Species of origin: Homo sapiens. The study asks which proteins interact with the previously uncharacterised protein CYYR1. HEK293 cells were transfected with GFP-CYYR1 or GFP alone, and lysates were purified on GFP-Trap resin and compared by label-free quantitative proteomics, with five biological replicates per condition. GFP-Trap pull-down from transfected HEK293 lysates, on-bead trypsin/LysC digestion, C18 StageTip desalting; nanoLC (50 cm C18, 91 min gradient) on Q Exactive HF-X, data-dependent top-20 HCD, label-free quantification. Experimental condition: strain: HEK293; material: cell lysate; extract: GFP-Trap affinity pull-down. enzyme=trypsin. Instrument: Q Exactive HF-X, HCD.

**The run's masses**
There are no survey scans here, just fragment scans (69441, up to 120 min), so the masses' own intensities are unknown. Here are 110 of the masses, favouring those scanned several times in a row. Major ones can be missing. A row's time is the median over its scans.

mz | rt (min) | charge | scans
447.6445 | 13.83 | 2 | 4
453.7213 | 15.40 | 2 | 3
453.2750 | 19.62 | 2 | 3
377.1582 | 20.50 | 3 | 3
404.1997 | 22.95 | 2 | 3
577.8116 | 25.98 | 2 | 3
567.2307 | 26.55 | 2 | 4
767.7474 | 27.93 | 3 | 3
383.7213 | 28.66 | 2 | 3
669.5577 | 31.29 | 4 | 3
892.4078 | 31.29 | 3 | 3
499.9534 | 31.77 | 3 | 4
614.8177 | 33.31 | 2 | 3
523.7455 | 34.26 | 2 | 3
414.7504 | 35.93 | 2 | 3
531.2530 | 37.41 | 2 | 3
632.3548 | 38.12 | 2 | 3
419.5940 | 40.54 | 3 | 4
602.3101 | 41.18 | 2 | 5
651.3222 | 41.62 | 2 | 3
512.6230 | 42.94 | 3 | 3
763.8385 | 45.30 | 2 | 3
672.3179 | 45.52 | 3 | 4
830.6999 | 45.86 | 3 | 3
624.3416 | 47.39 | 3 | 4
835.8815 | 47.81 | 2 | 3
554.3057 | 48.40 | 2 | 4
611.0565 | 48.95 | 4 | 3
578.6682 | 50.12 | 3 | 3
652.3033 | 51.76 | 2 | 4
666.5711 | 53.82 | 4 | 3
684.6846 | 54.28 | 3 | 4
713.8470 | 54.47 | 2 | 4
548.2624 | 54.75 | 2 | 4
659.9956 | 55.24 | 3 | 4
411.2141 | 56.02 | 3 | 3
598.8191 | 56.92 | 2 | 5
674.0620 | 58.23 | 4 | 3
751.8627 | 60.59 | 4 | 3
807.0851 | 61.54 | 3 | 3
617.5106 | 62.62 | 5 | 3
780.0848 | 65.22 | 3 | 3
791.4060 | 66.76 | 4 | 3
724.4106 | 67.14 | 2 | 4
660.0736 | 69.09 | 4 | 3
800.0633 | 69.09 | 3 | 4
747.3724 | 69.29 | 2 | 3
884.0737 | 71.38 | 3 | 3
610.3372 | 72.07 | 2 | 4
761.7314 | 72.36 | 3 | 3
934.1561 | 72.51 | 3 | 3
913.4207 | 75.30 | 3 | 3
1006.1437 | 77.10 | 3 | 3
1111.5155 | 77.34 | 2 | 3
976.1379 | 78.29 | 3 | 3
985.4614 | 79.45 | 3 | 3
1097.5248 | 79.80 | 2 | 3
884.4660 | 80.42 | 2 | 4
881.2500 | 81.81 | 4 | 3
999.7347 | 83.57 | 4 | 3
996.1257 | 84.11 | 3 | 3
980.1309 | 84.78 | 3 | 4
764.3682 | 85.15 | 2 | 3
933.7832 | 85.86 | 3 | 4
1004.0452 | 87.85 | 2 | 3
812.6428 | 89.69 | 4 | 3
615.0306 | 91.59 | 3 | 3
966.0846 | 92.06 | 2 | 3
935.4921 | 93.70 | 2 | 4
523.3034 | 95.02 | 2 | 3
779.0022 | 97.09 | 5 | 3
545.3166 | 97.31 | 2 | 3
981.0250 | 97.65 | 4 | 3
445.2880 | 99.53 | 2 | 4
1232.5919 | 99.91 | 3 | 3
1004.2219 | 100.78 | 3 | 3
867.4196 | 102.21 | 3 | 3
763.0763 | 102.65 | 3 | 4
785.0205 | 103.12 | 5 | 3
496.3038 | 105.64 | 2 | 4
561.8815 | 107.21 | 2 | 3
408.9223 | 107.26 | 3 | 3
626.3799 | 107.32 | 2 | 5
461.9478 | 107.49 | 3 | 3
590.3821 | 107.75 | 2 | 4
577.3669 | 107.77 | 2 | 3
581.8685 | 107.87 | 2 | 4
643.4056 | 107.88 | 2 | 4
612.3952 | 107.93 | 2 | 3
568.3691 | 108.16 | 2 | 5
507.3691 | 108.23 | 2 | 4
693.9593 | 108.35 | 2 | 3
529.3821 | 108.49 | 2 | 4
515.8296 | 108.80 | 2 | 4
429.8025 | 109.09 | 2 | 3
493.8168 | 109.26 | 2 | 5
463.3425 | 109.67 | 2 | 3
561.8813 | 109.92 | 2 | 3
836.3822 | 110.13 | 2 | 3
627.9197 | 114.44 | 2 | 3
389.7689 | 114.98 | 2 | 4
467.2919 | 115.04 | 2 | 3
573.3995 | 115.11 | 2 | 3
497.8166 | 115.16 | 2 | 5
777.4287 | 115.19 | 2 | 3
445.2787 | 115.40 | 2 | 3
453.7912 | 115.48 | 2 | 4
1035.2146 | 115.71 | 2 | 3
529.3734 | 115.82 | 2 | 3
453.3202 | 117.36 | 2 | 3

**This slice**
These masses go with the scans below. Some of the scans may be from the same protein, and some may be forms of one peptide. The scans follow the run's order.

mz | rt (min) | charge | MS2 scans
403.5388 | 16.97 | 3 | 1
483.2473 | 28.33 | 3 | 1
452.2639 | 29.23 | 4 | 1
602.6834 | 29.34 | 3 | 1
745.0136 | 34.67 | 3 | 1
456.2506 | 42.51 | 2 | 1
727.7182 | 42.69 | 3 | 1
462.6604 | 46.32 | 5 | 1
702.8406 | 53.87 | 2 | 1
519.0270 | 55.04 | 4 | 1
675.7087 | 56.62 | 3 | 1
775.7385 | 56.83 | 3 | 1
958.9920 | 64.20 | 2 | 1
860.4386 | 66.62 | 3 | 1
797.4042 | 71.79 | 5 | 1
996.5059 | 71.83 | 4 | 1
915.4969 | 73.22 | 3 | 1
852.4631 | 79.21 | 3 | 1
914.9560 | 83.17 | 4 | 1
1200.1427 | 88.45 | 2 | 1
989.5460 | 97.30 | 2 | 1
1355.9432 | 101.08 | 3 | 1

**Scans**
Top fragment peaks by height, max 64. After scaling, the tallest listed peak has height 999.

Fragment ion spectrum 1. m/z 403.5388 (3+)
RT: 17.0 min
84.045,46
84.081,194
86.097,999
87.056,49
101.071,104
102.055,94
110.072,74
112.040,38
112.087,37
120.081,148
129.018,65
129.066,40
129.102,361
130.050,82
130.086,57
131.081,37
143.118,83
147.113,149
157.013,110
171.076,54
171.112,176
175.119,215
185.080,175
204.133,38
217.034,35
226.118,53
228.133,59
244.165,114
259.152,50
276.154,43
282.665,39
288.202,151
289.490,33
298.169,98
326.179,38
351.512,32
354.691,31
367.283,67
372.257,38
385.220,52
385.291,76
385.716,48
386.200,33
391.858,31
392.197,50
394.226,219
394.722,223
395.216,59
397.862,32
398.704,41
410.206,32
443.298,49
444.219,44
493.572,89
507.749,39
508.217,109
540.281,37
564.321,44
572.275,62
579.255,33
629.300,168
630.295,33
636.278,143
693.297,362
Fragment ions: {"y1 +K": 147.113, "y5": 564.321, "y5^2": 282.665, "y6^2 +S": 326.179, "y7^2 +G": 354.691, "y10^2 +NKE": 540.281, "b1 +[Acetyl]-S": 130.050, "y1-H2O": 129.102, "y1-NH3": 130.086, "y8-H2O^2": 410.206, "a1": 102.055, "parent-NH3^3": 397.862, "immonium E-H2O": 84.045, "immonium K-NH3": 84.081, "immonium N": 87.056, "immonium R-NH3": 112.087, "immonium F": 120.081}
Potential peptides: {"[Acetyl]-SNKEGSGGFRK": "90%"}
Source protein: Translin-associated protein X (TSNAX, Q99598)

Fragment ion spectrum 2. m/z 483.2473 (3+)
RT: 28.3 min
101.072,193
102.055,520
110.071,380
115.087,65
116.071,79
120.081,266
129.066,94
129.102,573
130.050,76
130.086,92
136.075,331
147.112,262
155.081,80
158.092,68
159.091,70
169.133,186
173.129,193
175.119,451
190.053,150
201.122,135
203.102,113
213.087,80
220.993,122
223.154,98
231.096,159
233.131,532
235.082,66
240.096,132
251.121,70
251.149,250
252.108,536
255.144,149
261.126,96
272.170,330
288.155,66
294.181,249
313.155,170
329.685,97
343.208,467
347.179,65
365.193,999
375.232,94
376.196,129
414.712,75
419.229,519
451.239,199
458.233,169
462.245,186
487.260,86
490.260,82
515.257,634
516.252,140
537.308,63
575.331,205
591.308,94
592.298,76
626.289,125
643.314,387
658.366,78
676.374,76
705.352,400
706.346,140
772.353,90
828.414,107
Fragment ions: {"y1 +R": 175.119, "y2 +P": 272.170, "y3 +A": 343.208, "y4 +D": 458.233, "y5 +G": 515.257, "y6 +Q": 643.314, "y7 +E": 772.353, "b2 +NH": 252.108, "b3 +I": 365.193, "b4 +P": 462.245, "b5 +I": 575.331, "b6 +T": 676.374, "y1-NH3": 158.092, "y2-NH3": 255.144, "y6-NH3": 626.289, "y6-H2O^2": 313.155, "b2-NH3": 235.082, "b3-H2O": 347.179, "b6-H2O": 658.366, "b6-H2O^2": 329.685, "int TE-CO": 203.102, "int TE-H2O": 213.087, "int HI-CO": 223.154, "int TE": 231.096, "int HI": 251.149, "immonium Q": 101.072, "immonium E": 102.055, "immonium H": 110.071}
Potential peptides: {"NHIPITEQGDAPR": "99%"}
Source protein: Gem-associated protein 6 (GEMIN6, Q8WXD5)
Looks chimeric with: M[Oxidation]INTDLSR (2+), giving b2 261.126, y3 375.232, y4 490.260, y5 591.308, y6 705.352

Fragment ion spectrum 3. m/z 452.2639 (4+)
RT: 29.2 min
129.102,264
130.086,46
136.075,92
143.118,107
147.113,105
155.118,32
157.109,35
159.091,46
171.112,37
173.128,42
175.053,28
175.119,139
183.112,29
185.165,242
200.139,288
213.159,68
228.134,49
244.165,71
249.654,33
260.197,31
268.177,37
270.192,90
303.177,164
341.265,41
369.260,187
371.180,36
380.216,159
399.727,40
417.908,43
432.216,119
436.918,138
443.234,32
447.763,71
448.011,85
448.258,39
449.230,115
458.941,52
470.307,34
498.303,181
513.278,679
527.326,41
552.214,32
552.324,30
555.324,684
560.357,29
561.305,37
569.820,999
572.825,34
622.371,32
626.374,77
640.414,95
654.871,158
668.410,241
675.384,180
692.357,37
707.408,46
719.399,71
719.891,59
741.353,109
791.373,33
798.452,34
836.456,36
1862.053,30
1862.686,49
Fragment ions: {"y1 +R": 175.119, "y2 +Q": 303.177, "y3 +E": 432.216, "y6 +PPD": 741.353, "y6^2": 371.180, "y7^2 +R": 449.230, "y8^2 +K": 513.278, "y9^2 +L": 569.820, "y9^3": 380.216, "y10^3 +I": 417.908, "y11^2 +G": 654.871, "y11^3": 436.918, "y12^2 +E": 719.399, "b2 +RI": 270.192, "b3 +V": 369.260, "b4 +E": 498.303, "b4^2": 249.654, "b5 +G": 555.324, "b6 +I": 668.410, "b12^3": 458.941, "y1-H2O": 157.109, "y9-NH3^2": 561.305, "a3": 341.265, "a4": 470.307, "a5": 527.326, "a6": 640.414, "parent-H2O^4": 447.763, "parent-NH3^4": 448.011, "int GI-CO": 143.118, "int GI": 171.112, "int IV-CO": 185.165, "int IV": 213.159, "parent-NH3^4 13C": 448.258}
Potential peptides: {"RIVEGILKRPPDEQR": "99%"}
Source protein: Elongin-B (ELOB, Q15370)

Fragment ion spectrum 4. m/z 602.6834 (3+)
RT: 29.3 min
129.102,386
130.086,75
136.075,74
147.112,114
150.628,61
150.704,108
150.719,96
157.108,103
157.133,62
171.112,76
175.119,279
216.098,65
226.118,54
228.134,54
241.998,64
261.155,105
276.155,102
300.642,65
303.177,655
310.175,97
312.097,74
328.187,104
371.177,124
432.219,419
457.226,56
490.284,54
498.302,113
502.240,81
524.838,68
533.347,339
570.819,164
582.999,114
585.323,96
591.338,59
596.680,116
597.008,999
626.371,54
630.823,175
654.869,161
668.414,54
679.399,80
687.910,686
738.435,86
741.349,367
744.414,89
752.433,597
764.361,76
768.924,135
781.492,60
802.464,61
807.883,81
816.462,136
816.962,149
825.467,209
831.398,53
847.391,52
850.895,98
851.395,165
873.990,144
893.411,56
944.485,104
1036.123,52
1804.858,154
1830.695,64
The same neutral mass as scan 3, in a different charge state and at about the same time. The peaks in common include scan 3's b4, y1, y2, y3, y6, y6^2 and y11^2.
Fragment ions: {"y1 +R": 175.119, "y2 +Q": 303.177, "y3 +E": 432.219, "y6 +PPD": 741.349, "y6^2": 371.177, "y11^2": 654.869, "y13^2 +VE": 768.924, "y14^2 +I": 825.467, "b4": 498.302, "b7 +GIL": 781.492, "b9^2 +KR": 533.347, "b12^2 +PPD": 687.910, "b13^2 +E": 752.433, "b14^2 +Q": 816.462, "y1-H2O": 157.108, "y14-NH3^2": 816.962, "b9-NH3^2": 524.838, "b12-NH3^2": 679.399, "parent-H2O^3": 596.680, "parent-NH3^3": 597.008, "int GI": 171.112}
Potential peptides: {"RIVEGILKRPPDEQR": "99%"}
Source protein: Elongin-B (ELOB, Q15370)

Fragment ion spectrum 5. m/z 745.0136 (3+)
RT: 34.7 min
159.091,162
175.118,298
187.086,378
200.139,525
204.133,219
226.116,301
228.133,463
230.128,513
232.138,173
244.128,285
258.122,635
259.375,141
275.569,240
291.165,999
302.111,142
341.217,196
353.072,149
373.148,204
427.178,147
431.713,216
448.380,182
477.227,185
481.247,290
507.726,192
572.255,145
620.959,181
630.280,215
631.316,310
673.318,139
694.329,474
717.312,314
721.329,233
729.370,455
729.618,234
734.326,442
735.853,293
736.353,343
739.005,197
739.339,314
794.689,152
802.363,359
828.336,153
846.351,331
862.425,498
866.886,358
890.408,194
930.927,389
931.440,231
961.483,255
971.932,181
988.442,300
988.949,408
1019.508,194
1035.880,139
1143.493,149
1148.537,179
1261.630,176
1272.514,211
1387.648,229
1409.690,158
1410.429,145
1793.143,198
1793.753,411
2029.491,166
Fragment ions: {"y2 +GK": 204.133, "y3 +S": 291.165, "y5 +AD": 477.227, "y7 +QE": 734.326, "y8 +K": 862.425, "y8^2": 431.713, "y9 +V": 961.483, "y9^2": 481.247, "y13": 1387.648, "y13^2": 694.329, "y15^2 +SE": 802.363, "y16^2 +E": 866.886, "y17^2 +K": 930.927, "y17^3": 620.959, "y18^2 +D": 988.442, "y19^3 +W": 721.329, "b2 +AW": 258.122, "b3 +D": 373.148, "b5 +KE": 630.280, "b6 +S": 717.312, "b7 +E": 846.351, "b9^2 +PA": 507.726, "b10 +E": 1143.493, "b10^2": 572.255, "b11 +E": 1272.514, "b17^2": 971.932, "b7-H2O": 828.336, "a2": 230.128, "parent-H2O^3": 739.005, "parent-NH3^3": 739.339, "int DK": 244.128, "int WD": 302.111, "int EPAE": 427.178, "immonium W": 159.091, "y18^2 13C": 988.949}
Potential peptides: {"AWDKESEPAEEVKQEADSGK": "99%"}
Source protein: DNA polymerase alpha catalytic subunit (POLA1, P09884)

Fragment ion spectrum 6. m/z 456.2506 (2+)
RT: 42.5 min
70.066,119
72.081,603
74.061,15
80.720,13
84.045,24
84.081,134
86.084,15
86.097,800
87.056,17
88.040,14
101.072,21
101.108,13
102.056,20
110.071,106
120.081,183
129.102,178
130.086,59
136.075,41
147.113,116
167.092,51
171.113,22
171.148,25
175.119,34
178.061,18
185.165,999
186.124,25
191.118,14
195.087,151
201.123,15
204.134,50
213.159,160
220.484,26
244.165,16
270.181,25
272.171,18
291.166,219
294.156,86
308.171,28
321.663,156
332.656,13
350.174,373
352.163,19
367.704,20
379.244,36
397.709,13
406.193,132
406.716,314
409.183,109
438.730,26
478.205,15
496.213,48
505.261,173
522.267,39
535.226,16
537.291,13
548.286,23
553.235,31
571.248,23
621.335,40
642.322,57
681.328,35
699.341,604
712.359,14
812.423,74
Fragment ions: {"y1 +K": 147.113, "y2 +G": 204.134, "y6": 642.322, "y6^2": 321.663, "y7 +G": 699.341, "y7^2": 350.174, "y8 +L": 812.423, "y8^2": 406.716, "b2 +VL": 213.159, "b3 +G": 270.181, "y1-H2O": 129.102, "y1-NH3": 130.086, "y2-H2O": 186.124, "a2": 185.165, "int LG": 171.113, "immonium V": 72.081, "immonium K-NH3": 84.081, "immonium L/I": 86.097, "immonium K": 101.108, "immonium F": 120.081, "immonium Y": 136.075}
Potential peptides: {"VLGYGAFGK": "90%"}
Source protein: Vascular endothelial growth factor receptor 3 (FLT4, P35916)

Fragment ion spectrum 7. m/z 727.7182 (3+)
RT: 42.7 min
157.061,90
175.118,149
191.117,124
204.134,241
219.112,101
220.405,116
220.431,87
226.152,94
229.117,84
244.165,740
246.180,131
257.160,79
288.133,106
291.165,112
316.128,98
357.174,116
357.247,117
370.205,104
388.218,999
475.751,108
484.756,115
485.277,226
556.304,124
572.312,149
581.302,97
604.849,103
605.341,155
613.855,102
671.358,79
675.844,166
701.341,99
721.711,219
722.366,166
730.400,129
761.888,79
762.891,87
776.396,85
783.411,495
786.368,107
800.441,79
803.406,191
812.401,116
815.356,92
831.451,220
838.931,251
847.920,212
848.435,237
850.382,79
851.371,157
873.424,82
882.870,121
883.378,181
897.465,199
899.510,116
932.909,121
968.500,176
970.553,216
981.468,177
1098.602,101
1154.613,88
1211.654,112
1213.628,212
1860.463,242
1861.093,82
Fragment ions: {"y2 +GK": 204.134, "y3 +S": 291.165, "y4 +P": 388.218, "y8": 730.400, "y9 +T": 831.451, "y10 +H": 968.500, "y10^2": 484.756, "y12 +SV": 1154.613, "b5": 485.277, "b6 +S": 572.312, "b8 +PN": 783.411, "b12": 1213.628, "b13^2 +H": 675.844, "b15^2 +TA": 761.888, "b16^2 +T": 812.401, "b17^2 +A": 847.920, "b18^2 +V": 897.465, "y4-H2O": 370.205, "y10-H2O^2": 475.751, "b16-H2O^2": 803.406, "b17-H2O^2": 838.931, "parent-H2O^3": 721.711}
Potential peptides: {"RSIGASPNPFSVHTATAVPSGK": "99%"}
Source protein: DNA polymerase alpha catalytic subunit (POLA1, P09884)

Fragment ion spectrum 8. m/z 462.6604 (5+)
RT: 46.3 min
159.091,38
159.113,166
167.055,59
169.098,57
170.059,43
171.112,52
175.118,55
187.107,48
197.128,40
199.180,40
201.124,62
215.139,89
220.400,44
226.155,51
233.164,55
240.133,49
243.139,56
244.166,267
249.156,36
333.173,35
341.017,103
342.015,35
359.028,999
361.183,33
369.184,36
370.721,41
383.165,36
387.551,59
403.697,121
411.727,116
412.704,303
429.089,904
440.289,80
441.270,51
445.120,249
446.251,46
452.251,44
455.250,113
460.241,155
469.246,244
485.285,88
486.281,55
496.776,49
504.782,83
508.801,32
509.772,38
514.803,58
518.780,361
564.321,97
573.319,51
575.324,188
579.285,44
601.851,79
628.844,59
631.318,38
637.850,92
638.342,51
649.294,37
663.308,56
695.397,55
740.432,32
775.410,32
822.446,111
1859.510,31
Fragment ions: {"y2 +PK": 244.166, "y4 +PV": 440.289, "y8": 822.446, "y8^2": 411.727, "y10^2 +AV": 496.776, "y12^3 +PA": 387.551, "b6^2": 369.184, "b7^2 +S": 412.704, "b8^2 +I": 469.246, "b9^2 +V": 518.780, "b10^2 +L": 575.324, "y2-H2O": 226.155, "y9-H2O^2": 452.251, "b3-NH3": 383.165, "b7-H2O^2": 403.697, "b8-H2O^2": 460.241, "b9-H2O^2": 509.772, "int PAA": 240.133}
Potential peptides: {"QRDISHSIVLPAAVSSAHPVPK": "90%"}
Source protein: Methionine aminopeptidase 1D, mitochondrial (METAP1D, Q6UB28)

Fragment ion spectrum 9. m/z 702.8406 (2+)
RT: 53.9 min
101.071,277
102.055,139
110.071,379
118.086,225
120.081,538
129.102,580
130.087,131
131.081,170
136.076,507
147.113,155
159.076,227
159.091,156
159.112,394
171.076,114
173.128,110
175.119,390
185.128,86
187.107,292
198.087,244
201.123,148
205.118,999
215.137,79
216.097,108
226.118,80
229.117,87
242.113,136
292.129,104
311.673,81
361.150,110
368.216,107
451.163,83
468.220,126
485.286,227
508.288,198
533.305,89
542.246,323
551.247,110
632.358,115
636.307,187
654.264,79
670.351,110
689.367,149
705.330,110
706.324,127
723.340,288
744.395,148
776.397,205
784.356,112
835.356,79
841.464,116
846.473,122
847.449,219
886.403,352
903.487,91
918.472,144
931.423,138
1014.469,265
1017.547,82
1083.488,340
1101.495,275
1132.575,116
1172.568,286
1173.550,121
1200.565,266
Fragment ions: {"y1 +V": 118.086, "y2 +S": 205.118, "b4": 468.220, "b6 +PA": 636.307, "b7 +S": 723.340, "b8 +Y": 886.403, "b9 +Q": 1014.469, "b10 +S": 1101.495, "b10^2": 551.247, "b11 +V": 1200.565, "y2-H2O": 187.107, "b7-H2O": 705.330, "b10-H2O": 1083.488, "b10-H2O^2": 542.246, "a11": 1172.568, "immonium Q": 101.071, "immonium E": 102.055, "immonium Y": 136.076}
Potential peptides: {"[Gln->pyro-Glu]-QAERPASYQSVSV": "99%"}
Source protein: Serine racemase (SRR, Q9GZT4)

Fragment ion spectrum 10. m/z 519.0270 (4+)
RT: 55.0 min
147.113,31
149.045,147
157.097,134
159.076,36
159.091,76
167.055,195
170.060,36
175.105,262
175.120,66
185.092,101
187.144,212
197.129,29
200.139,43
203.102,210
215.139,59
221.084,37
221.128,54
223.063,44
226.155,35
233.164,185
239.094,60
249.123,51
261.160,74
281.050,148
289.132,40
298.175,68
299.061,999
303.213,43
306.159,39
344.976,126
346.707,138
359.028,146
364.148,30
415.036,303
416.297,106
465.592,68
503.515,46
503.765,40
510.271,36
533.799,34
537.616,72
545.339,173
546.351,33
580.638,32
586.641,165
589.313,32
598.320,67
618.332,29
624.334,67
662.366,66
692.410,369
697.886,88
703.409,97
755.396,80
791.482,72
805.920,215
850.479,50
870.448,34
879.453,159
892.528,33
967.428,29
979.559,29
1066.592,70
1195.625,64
Fragment ions: {"y1 +R": 175.120, "y2 +K": 303.213, "y3 +L": 416.297, "y4 +E": 545.339, "y5 +F": 692.410, "y5^2": 346.707, "y6 +V": 791.482, "y7 +T": 892.528, "y7^3": 298.175, "y8 +S": 979.559, "y9 +S": 1066.592, "y9^2": 533.799, "y10 +E": 1195.625, "y10^2": 598.320, "y11^2 +K": 662.366, "y12^2 +A": 697.886, "y12^3": 465.592, "y13^2 +D": 755.396, "y14^2 +T": 805.920, "y14^3": 537.616, "y15^2 +F": 879.453, "y15^3": 586.641, "y16^3 +I": 624.334, "b2 +TT": 203.102, "y3-NH3^2": 200.139, "y10-H2O^2": 589.313, "y15-H2O^2": 870.448, "b2-H2O": 185.092, "a2": 175.105, "int TI-CO": 187.144, "int TI-H2O": 197.129, "int TI": 215.139, "int FT-CO": 221.128, "int IF-CO": 233.164, "int FT": 249.123, "int IF": 261.160, "int FTD": 364.148}
Potential peptides: {"TTIFTDAKESSTVFELKR": "99%"}
Source protein: Elongin-B (ELOB, Q15370)

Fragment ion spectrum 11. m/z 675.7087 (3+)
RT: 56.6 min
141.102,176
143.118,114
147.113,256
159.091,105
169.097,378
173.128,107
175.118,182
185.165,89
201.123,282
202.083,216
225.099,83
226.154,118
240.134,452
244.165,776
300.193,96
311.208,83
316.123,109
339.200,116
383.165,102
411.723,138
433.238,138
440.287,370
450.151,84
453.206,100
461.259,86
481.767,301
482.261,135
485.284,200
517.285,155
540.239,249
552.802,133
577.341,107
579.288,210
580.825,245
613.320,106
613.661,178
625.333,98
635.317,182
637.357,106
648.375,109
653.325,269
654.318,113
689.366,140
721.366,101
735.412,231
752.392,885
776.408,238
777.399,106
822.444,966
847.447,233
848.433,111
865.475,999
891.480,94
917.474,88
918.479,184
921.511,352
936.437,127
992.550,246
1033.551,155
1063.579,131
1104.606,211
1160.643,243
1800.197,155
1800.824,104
Relative to scan 8, the neutral mass is about 284.16 Da lighter. Shared peaks include that scan's y2, y4, y8 and y8^2. Moved by the same mass, divided by the ion's charge: scan 8's b10^2 to 433.238 (b8^2 here).
Fragment ions: {"y1 +K": 147.113, "y2 +P": 244.165, "y4 +PV": 440.287, "y5 +H": 577.341, "y6 +A": 648.375, "y7 +S": 735.412, "y8 +S": 822.444, "y8^2": 411.723, "y9 +V": 921.511, "y9^2": 461.259, "y10 +A": 992.550, "y11 +A": 1063.579, "y12 +P": 1160.643, "y12^2": 580.825, "y13^2 +L": 637.357, "b4": 453.206, "b5 +S": 540.239, "b6 +I": 653.325, "b7 +V": 752.392, "b8 +L": 865.475, "b8^2": 433.238, "b9^2 +P": 481.767, "b10 +A": 1033.551, "b10^2": 517.285, "b11 +A": 1104.606, "b11^2": 552.802, "b14^2 +VSS": 689.366, "b18^2": 891.480, "y2-H2O": 226.154, "b6-H2O": 635.317, "a2": 201.123, "int PA-CO": 141.102, "int PA": 169.097, "int SH": 225.099, "int PAA": 240.134, "int SIV": 300.193, "int PAAV": 339.200, "int SSAH": 383.165}
Potential peptides: {"DISHSIVLPAAVSSAHPVPK": "99%"}
Source protein: Methionine aminopeptidase 1D, mitochondrial (METAP1D, Q6UB28)

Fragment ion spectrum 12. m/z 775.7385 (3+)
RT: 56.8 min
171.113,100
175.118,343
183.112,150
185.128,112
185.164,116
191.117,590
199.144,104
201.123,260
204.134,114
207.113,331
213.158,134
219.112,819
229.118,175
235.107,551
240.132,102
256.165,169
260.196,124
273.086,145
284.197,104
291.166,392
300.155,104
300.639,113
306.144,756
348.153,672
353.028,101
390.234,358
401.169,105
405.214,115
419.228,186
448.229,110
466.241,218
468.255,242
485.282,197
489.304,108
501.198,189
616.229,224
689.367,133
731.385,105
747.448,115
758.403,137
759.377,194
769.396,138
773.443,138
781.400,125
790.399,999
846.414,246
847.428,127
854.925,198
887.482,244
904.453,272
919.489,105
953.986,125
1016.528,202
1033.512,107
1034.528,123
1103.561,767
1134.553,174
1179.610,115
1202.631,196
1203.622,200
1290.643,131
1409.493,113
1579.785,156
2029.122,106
Fragment ions: {"y2 +LK": 260.196, "y14^2": 790.399, "y15^2 +E": 854.925, "y16^2 +V": 904.453, "y17^2 +V": 953.986, "b2 +YA": 235.107, "b3 +A": 306.144, "b4 +L": 419.228, "b19^2": 1033.512, "y14-H2O^2": 781.400, "y15-NH3^2": 846.414, "a2": 207.113, "int AAL": 256.165, "int ALV": 284.197}
Potential peptides: {"YAALVVEPTSDGNYVTKQELK": "90%"}
Source protein: DNA polymerase alpha catalytic subunit (POLA1, P09884)

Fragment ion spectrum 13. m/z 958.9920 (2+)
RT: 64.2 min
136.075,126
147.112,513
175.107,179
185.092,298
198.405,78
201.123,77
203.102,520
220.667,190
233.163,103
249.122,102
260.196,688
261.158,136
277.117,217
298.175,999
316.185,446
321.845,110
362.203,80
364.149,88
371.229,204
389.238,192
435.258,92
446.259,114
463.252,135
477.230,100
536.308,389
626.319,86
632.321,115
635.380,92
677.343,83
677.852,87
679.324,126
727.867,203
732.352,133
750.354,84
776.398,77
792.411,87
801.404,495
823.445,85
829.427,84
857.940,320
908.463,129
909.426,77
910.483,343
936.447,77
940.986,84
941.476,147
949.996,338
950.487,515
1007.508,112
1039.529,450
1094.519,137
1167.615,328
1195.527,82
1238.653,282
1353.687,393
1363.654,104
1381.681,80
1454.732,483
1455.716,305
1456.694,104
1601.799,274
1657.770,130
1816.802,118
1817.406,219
Compared with scan 10, the neutral mass is about 156.11 Da lighter. Shared peaks include that scan's b2. Shifted by that mass: scan 10's y3 to 260.196 (y2 here), y4 to 389.238 (y3 here), y5 to 536.308 (y4 here), y6 to 635.380 (y5 here), y8 to 823.445 (y7 here).
Fragment ions: {"y1 +K": 147.112, "y2 +L": 260.196, "y3 +E": 389.238, "y4 +F": 536.308, "y5 +V": 635.380, "y7 +ST": 823.445, "y8 +S": 910.483, "y9 +E": 1039.529, "y10 +K": 1167.615, "y11 +A": 1238.653, "y12 +D": 1353.687, "y12^2": 677.343, "y13 +T": 1454.732, "y13^2": 727.867, "y14 +F": 1601.799, "y14^2": 801.404, "y15^2 +I": 857.940, "y16^2 +T": 908.463, "b2 +TT": 203.102, "b3 +I": 316.185, "b4 +F": 463.252, "b6 +TD": 679.324, "b7 +A": 750.354, "b9 +KE": 1007.508, "b10 +S": 1094.519, "b13 +STV": 1381.681, "b15 +FE": 1657.770, "y3-H2O": 371.229, "y14-H2O^2": 792.411, "b2-H2O": 185.092, "b3-H2O": 298.175, "b7-H2O": 732.352, "b13-H2O": 1363.654, "a2": 175.107, "a4": 435.258, "parent-H2O^2": 949.996, "parent-NH3^2": 950.487, "int TV": 201.123, "int IF-CO": 233.163, "int FT": 249.122, "int IF": 261.158, "int FE": 277.117, "int TIF": 362.203, "int FTD": 364.149, "int IFTD": 477.230}
Potential peptides: {"TTIFTDAKESSTVFELK": "99%"}
Source protein: Elongin-B (ELOB, Q15370)

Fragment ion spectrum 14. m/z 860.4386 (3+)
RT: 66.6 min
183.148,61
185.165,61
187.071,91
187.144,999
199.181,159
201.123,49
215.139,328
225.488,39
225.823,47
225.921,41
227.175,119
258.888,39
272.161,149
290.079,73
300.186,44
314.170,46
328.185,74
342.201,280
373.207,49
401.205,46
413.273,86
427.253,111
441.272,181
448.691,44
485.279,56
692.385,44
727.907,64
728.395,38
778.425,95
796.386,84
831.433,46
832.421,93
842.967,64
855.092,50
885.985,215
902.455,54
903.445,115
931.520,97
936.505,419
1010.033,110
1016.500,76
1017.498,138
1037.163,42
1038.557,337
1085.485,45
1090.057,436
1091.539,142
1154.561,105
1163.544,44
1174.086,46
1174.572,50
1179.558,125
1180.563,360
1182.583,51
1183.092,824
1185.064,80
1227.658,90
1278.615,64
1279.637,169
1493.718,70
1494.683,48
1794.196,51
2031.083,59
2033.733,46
Fragment ions: {"y9": 931.520, "y13^2": 692.385, "y14^2 +A": 727.907, "y15^2 +T": 778.425, "y17^2 +SQ": 885.985, "y18^2 +T": 936.505, "y19^2 +F": 1010.033, "y20^2 +G": 1038.557, "y21^2 +C": 1090.057, "y22^2 +E": 1154.561, "y23^2 +G": 1183.092, "b2 +TL": 215.139, "b3 +G": 272.161, "b4 +E": 401.205, "y23-H2O^2": 1174.086, "y23-NH3^2": 1174.572, "a2": 187.144, "a4": 373.207, "int GE": 187.071, "int TV": 201.123, "int GEC": 290.079}
Potential peptides: {"TLGECGFTSQTARPQAPATVGLAFR": "90%"}
Source protein: Elongin-B (ELOB, Q15370)

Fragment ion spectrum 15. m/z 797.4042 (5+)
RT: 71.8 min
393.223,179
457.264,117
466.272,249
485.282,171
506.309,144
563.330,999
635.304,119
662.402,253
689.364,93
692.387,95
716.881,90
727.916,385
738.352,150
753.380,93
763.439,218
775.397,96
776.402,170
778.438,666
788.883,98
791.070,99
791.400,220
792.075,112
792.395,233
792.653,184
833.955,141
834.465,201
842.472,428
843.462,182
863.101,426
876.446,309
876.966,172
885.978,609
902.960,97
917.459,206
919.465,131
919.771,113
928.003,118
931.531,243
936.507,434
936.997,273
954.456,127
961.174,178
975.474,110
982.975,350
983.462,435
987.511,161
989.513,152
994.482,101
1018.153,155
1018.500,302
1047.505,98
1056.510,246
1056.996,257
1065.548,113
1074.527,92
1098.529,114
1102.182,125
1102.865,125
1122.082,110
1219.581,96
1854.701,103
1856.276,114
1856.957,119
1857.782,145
Against scan 14, this peptide measures about 1403.69 Da heavier. The peaks in common include scan 14's y9, y13^2, y14^2, y15^2, y17^2 and y18^2.
Fragment ions: {"y3 +AFR": 393.223, "y4 +L": 506.309, "y5 +G": 563.330, "y6 +V": 662.402, "y7 +T": 763.439, "y9 +PA": 931.531, "y9^2": 466.272, "y13^2": 692.387, "y14^2 +A": 727.916, "y15^2 +T": 778.438, "y16^2 +Q": 842.472, "y17^2 +S": 885.978, "y18^2 +T": 936.507, "b5": 635.304, "b7 +QL": 876.446, "b8 +L": 989.513, "b10 +DD": 1219.581, "b13^2 +GKT": 753.380, "b16^2 +LGE": 902.960, "b17^2 +C": 954.456, "b18^2 +G": 982.975, "b19^2 +F": 1056.510, "b20^3 +T": 738.352, "b27^3": 994.482, "b28^3 +A": 1018.153, "y9-H2O^2": 457.264, "y16-NH3^2": 833.955, "y17-H2O^2": 876.966, "y18-NH3^2": 928.003, "b19-H2O^2": 1047.505, "b20-NH3^2": 1098.529}
Potential peptides: {"LYKDDQLLDDGKTLGECGFTSQTARPQAPATVGLAFR": "99%"}
Source protein: Elongin-B (ELOB, Q15370)

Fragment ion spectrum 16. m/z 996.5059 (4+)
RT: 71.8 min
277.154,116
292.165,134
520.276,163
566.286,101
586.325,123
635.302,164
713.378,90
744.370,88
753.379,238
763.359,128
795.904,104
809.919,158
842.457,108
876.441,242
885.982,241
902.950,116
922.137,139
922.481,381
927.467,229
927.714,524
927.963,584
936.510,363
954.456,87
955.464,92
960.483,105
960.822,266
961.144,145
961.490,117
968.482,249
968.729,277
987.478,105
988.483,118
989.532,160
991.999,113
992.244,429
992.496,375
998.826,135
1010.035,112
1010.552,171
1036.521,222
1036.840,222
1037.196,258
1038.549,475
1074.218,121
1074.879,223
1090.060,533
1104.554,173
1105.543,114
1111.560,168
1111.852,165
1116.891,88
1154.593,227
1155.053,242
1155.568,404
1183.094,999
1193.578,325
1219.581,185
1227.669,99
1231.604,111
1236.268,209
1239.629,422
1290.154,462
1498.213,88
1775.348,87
Same neutral mass as scan 15, at another charge and at about the same time. Shared peaks include that scan's b8, b10, b13^2, b16^2, b17^2, y16^2, y17^2 and y18^2.
Fragment ions: {"y12": 1227.669, "y16^2": 842.457, "y17^2 +S": 885.982, "y18^2 +T": 936.510, "y19^2 +F": 1010.035, "y20^2 +G": 1038.549, "y21^2 +C": 1090.060, "y23^2 +GE": 1183.094, "y24^2 +L": 1239.629, "y25^2 +T": 1290.154, "y27^3 +GK": 922.137, "y28^3 +D": 960.483, "y29^3 +D": 998.826, "y30^3 +L": 1036.521, "y31^3 +L": 1074.218, "y32^3 +Q": 1116.891, "y34^3 +DD": 1193.578, "y35^4 +K": 927.467, "b2 +LY": 277.154, "b4 +KD": 520.276, "b5 +D": 635.302, "b6 +Q": 763.359, "b7 +L": 876.441, "b8 +L": 989.532, "b9 +D": 1104.554, "b10 +D": 1219.581, "b13^2 +GKT": 753.379, "b14^2 +L": 809.919, "b16^2 +GE": 902.950, "b17^2 +C": 954.456, "b13-H2O^2": 744.370, "parent-H2O^4": 991.999, "parent-NH3^4": 992.244, "int YK": 292.165, "y35^4 13C": 927.714, "y35^4 13C2": 927.963, "y28^3 13C": 960.822, "parent-NH3^4 13C": 992.496}
Potential peptides: {"LYKDDQLLDDGKTLGECGFTSQTARPQAPATVGLAFR": "99%"}
Source protein: Elongin-B (ELOB, Q15370)

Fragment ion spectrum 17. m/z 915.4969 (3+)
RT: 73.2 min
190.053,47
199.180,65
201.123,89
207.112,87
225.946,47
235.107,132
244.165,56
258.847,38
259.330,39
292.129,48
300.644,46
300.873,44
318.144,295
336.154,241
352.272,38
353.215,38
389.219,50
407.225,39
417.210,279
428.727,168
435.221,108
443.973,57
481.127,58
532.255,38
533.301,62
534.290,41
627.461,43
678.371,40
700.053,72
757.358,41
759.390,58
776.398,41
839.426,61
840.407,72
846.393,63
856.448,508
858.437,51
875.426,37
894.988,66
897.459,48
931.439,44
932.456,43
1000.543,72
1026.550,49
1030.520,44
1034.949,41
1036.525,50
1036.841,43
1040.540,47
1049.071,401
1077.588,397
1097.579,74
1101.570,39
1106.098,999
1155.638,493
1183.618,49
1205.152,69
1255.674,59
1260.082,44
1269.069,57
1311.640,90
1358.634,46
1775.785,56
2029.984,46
Fragment ions: {"y5": 533.301, "y7 +PE": 759.390, "y8 +P": 856.448, "y8^2": 428.727, "y10 +AV": 1026.550, "y11 +A": 1097.579, "y17^2": 894.988, "y20^2 +PGG": 1000.543, "y21^2 +P": 1049.071, "y22^2 +G": 1077.588, "y23^2 +G": 1106.098, "y24^2 +V": 1155.638, "y25^2 +V": 1205.152, "y26^2 +T": 1255.674, "b2 +AY": 235.107, "b3 +T": 336.154, "b4 +V": 435.221, "b5 +V": 534.290, "y8-NH3": 839.426, "y21-NH3^2": 1040.540, "b3-H2O": 318.144, "b4-H2O": 417.210, "a2": 207.112, "a4": 407.225, "int TV": 201.123}
Potential peptides: {"AYTVVGGPPGGPPVRELAAVPPELTGSR": "90%"}
Source protein: Putative segment polarity protein dishevelled homolog DVL1P1 (DVL1P1, P54792) (or a close relative)

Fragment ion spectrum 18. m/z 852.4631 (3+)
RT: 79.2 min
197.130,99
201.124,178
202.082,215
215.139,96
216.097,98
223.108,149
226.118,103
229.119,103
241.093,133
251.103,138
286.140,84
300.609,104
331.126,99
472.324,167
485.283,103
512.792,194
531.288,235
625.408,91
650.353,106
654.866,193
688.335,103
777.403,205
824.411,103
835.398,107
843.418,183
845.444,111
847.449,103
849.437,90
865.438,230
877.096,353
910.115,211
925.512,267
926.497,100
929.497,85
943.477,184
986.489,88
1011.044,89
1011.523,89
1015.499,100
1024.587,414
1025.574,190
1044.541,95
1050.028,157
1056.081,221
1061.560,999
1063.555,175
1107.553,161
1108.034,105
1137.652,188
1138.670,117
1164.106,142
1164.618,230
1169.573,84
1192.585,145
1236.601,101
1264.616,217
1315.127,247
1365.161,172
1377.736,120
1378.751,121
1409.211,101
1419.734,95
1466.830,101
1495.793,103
Fragment ions: {"y5": 650.353, "y7 +SQ": 865.438, "y9 +PV": 1061.560, "y9^2": 531.288, "b5": 625.408, "b8 +GEN": 925.512, "b9 +V": 1024.587, "b9^2": 512.792, "b10 +L": 1137.652, "b12^2 +NG": 654.866, "y9-NH3": 1044.541, "b13-H2O": 1377.736, "b13-NH3": 1378.751}
Potential peptides: {"RLIEIGENVLNGSVPVSQFEINK": "90%"}
Source protein: DNA polymerase alpha catalytic subunit (POLA1, P09884)

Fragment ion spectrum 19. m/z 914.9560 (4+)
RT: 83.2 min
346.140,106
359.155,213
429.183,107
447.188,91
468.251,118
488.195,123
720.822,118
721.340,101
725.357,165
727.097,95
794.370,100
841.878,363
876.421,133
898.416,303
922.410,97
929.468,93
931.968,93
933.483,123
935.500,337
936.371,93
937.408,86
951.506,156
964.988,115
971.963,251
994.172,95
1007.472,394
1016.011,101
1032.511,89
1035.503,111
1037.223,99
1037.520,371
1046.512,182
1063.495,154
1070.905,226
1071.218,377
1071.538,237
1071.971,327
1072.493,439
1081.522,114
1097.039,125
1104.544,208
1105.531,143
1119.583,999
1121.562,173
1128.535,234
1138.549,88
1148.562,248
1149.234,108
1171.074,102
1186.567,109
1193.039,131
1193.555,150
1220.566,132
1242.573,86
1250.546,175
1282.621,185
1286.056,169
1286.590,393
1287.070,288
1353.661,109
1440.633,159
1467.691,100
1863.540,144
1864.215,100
Fragment ions: {"y7": 725.357, "y9 +PL": 935.500, "y9^2": 468.251, "y11 +PS": 1119.583, "y12 +Y": 1282.621, "y13 +A": 1353.661, "y14 +N": 1467.691, "y27^3": 994.172, "y30^3 +TTE": 1104.544, "y32^3 +DM": 1186.567, "b3 +VDM": 346.140, "b4 +T": 447.188, "b31^3": 1138.549, "y15-NH3^2": 794.370, "b4-H2O": 429.183}
Potential peptides: {"VDMTTEEIDALVHREIISHNAYPSPLGYGGFPK": "90%"}
Source protein: Methionine aminopeptidase 1D, mitochondrial (METAP1D, Q6UB28)

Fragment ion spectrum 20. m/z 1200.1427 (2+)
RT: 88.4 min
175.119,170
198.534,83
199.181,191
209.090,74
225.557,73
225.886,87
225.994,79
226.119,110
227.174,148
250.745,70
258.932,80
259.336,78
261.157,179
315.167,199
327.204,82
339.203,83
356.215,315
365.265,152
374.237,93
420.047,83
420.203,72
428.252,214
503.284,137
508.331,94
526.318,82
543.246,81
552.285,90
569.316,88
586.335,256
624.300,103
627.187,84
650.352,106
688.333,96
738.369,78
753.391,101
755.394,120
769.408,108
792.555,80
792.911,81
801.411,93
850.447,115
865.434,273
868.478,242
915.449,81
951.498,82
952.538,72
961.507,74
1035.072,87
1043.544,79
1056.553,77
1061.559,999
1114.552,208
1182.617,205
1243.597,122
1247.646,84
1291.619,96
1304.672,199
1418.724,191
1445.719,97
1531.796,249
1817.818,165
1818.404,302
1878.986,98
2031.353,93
Compared with scan 18, this peptide measures about 156.10 Da lighter. Recurring here: scan 18's y5, y7 and y9. Moved by the same mass: scan 18's b8 to 769.408 (b7 here), b9 to 868.478 (b8 here).
Fragment ions: {"y2 +NK": 261.157, "y3 +I": 374.237, "y4 +E": 503.284, "y5 +F": 650.352, "y7 +SQ": 865.434, "y9 +PV": 1061.559, "y11 +SV": 1247.646, "y12 +G": 1304.672, "y13 +N": 1418.724, "y14 +L": 1531.796, "b2 +LI": 227.174, "b3 +E": 356.215, "b5 +IG": 526.318, "b7 +EN": 769.408, "b8 +V": 868.478, "y9-H2O": 1043.544, "b8-H2O": 850.447, "b18-H2O": 1878.986, "a2": 199.181, "int VSQ": 315.167, "int NVL": 327.204}
Potential peptides: {"LIEIGENVLNGSVPVSQFEINK": "99%"}
Source protein: DNA polymerase alpha catalytic subunit (POLA1, P09884)

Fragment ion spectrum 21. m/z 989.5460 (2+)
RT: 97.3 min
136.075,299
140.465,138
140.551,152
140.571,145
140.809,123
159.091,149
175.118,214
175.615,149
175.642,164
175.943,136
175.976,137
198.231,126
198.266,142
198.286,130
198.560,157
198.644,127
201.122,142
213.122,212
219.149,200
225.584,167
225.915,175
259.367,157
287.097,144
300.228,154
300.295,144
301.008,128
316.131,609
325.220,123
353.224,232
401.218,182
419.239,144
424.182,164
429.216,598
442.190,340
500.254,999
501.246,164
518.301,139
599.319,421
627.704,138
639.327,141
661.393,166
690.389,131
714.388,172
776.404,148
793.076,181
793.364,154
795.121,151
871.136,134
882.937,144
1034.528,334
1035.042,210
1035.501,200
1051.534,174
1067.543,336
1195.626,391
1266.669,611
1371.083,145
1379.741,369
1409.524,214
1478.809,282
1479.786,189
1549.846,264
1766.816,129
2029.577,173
Fragment ions: {"y1 +R": 175.118, "y5": 661.393, "y8 +ENY": 1067.543, "y9 +K": 1195.626, "y10 +A": 1266.669, "y11 +I": 1379.741, "y11^2": 690.389, "y12 +V": 1478.809, "y13 +A": 1549.846, "b2 +[Acetyl]-AV": 213.122, "b3 +C": 316.131, "b4 +I": 429.216, "b5 +A": 500.254, "b6 +V": 599.319, "a4": 401.218, "immonium Y": 136.075}
Potential peptides: {"[Acetyl]-AVCIAVIAKENYPLYIR": "99%"}
Source protein: Trafficking protein particle complex subunit 2-like protein (TRAPPC2L, Q9UL33)

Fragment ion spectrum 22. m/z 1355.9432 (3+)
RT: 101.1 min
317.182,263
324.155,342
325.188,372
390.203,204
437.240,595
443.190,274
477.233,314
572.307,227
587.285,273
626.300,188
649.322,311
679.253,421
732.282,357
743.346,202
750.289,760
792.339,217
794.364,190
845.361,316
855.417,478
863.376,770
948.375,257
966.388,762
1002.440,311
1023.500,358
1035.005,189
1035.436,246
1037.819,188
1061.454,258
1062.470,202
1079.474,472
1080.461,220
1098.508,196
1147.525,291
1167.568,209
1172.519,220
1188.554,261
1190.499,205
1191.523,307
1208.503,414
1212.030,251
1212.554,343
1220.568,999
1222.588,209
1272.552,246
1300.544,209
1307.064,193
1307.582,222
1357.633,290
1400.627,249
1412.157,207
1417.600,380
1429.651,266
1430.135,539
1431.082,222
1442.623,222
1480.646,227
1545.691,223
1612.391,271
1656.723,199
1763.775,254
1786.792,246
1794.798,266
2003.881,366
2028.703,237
Fragment ions: {"y3 +AVQ": 317.182, "y14": 1417.600, "y15 +K": 1545.691, "y19": 2003.881, "y19^2": 1002.440, "y23^2": 1220.568, "y25^2 +SS": 1307.582, "y27^2 +PF": 1429.651, "b6": 679.253, "b7 +A": 750.289, "b8 +L": 863.376, "b9 +C": 966.388, "b10 +I": 1079.474, "b11 +E": 1208.503, "y23-CH4SO^2": 1188.554, "y23-NH3^2": 1212.030, "b7-H2O": 732.282, "b8-H2O": 845.361, "b9-H2O": 948.375, "b10-H2O": 1061.454, "b11-H2O": 1190.499, "int PPE": 324.155, "int CIEP": 443.190, "int PDVM[Oxidation]K": 587.285}
Potential peptides: {"ADDTFEALCIEPFSSPPELPDVM[Oxidation]KPQDSGSSANEQAVQ": "90%"}
Source protein: Elongin-B (ELOB, Q15370)

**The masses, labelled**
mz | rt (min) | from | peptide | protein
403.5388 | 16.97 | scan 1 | [Acetyl]-SNKEGSGGFRK | TSNAX
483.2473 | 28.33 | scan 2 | NHIPITEQGDAPR | GEMIN6
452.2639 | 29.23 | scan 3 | RIVEGILKRPPDEQR | ELOB
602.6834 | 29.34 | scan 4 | RIVEGILKRPPDEQR | ELOB
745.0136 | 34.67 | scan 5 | AWDKESEPAEEVKQEADSGK | POLA1
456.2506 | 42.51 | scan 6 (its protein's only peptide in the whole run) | VLGYGAFGK | FLT4 (rests on one peptide)
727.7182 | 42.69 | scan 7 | RSIGASPNPFSVHTATAVPSGK | POLA1
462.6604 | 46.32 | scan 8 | QRDISHSIVLPAAVSSAHPVPK | METAP1D
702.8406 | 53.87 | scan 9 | [Gln->pyro-Glu]-QAERPASYQSVSV | SRR
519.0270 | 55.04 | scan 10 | TTIFTDAKESSTVFELKR | ELOB
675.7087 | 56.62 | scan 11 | DISHSIVLPAAVSSAHPVPK | METAP1D
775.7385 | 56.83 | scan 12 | YAALVVEPTSDGNYVTKQELK | POLA1
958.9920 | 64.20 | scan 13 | TTIFTDAKESSTVFELK | ELOB
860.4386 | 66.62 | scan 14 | TLGECGFTSQTARPQAPATVGLAFR | ELOB
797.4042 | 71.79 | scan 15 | LYKDDQLLDDGKTLGECGFTSQTARPQAPATVGLAFR | ELOB
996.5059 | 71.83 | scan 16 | LYKDDQLLDDGKTLGECGFTSQTARPQAPATVGLAFR | ELOB
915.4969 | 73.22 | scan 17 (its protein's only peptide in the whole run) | AYTVVGGPPGGPPVRELAAVPPELTGSR | DVL1P1 (or a close relative) (rests on one peptide)
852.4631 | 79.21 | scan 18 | RLIEIGENVLNGSVPVSQFEINK | POLA1
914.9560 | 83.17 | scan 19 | VDMTTEEIDALVHREIISHNAYPSPLGYGGFPK | METAP1D
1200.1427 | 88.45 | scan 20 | LIEIGENVLNGSVPVSQFEINK | POLA1
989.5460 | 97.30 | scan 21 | [Acetyl]-AVCIAVIAKENYPLYIR | TRAPPC2L
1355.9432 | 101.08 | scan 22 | ADDTFEALCIEPFSSPPELPDVM[Oxidation]KPQDSGSSANEQAVQ | ELOB

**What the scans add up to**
- Scans 3, 4, 10, 13, 14, 15, 16 and 22: 6 peptides of Elongin-B (ELOB, Q15370). These scans cover residues 12-118 of its 118 residues.
- Scans 5, 7, 12, 18 and 20: 5 peptides of DNA polymerase alpha catalytic subunit (POLA1, P09884). These scans cover residues 185-206, 272-291, 1055-1075 and 1115-1137 of its 1462 residues.
- Scans 8, 11 and 19: 3 peptides of Methionine aminopeptidase 1D, mitochondrial (METAP1D, Q6UB28). These scans cover residues 45-66 and 117-149 of its 335 residues.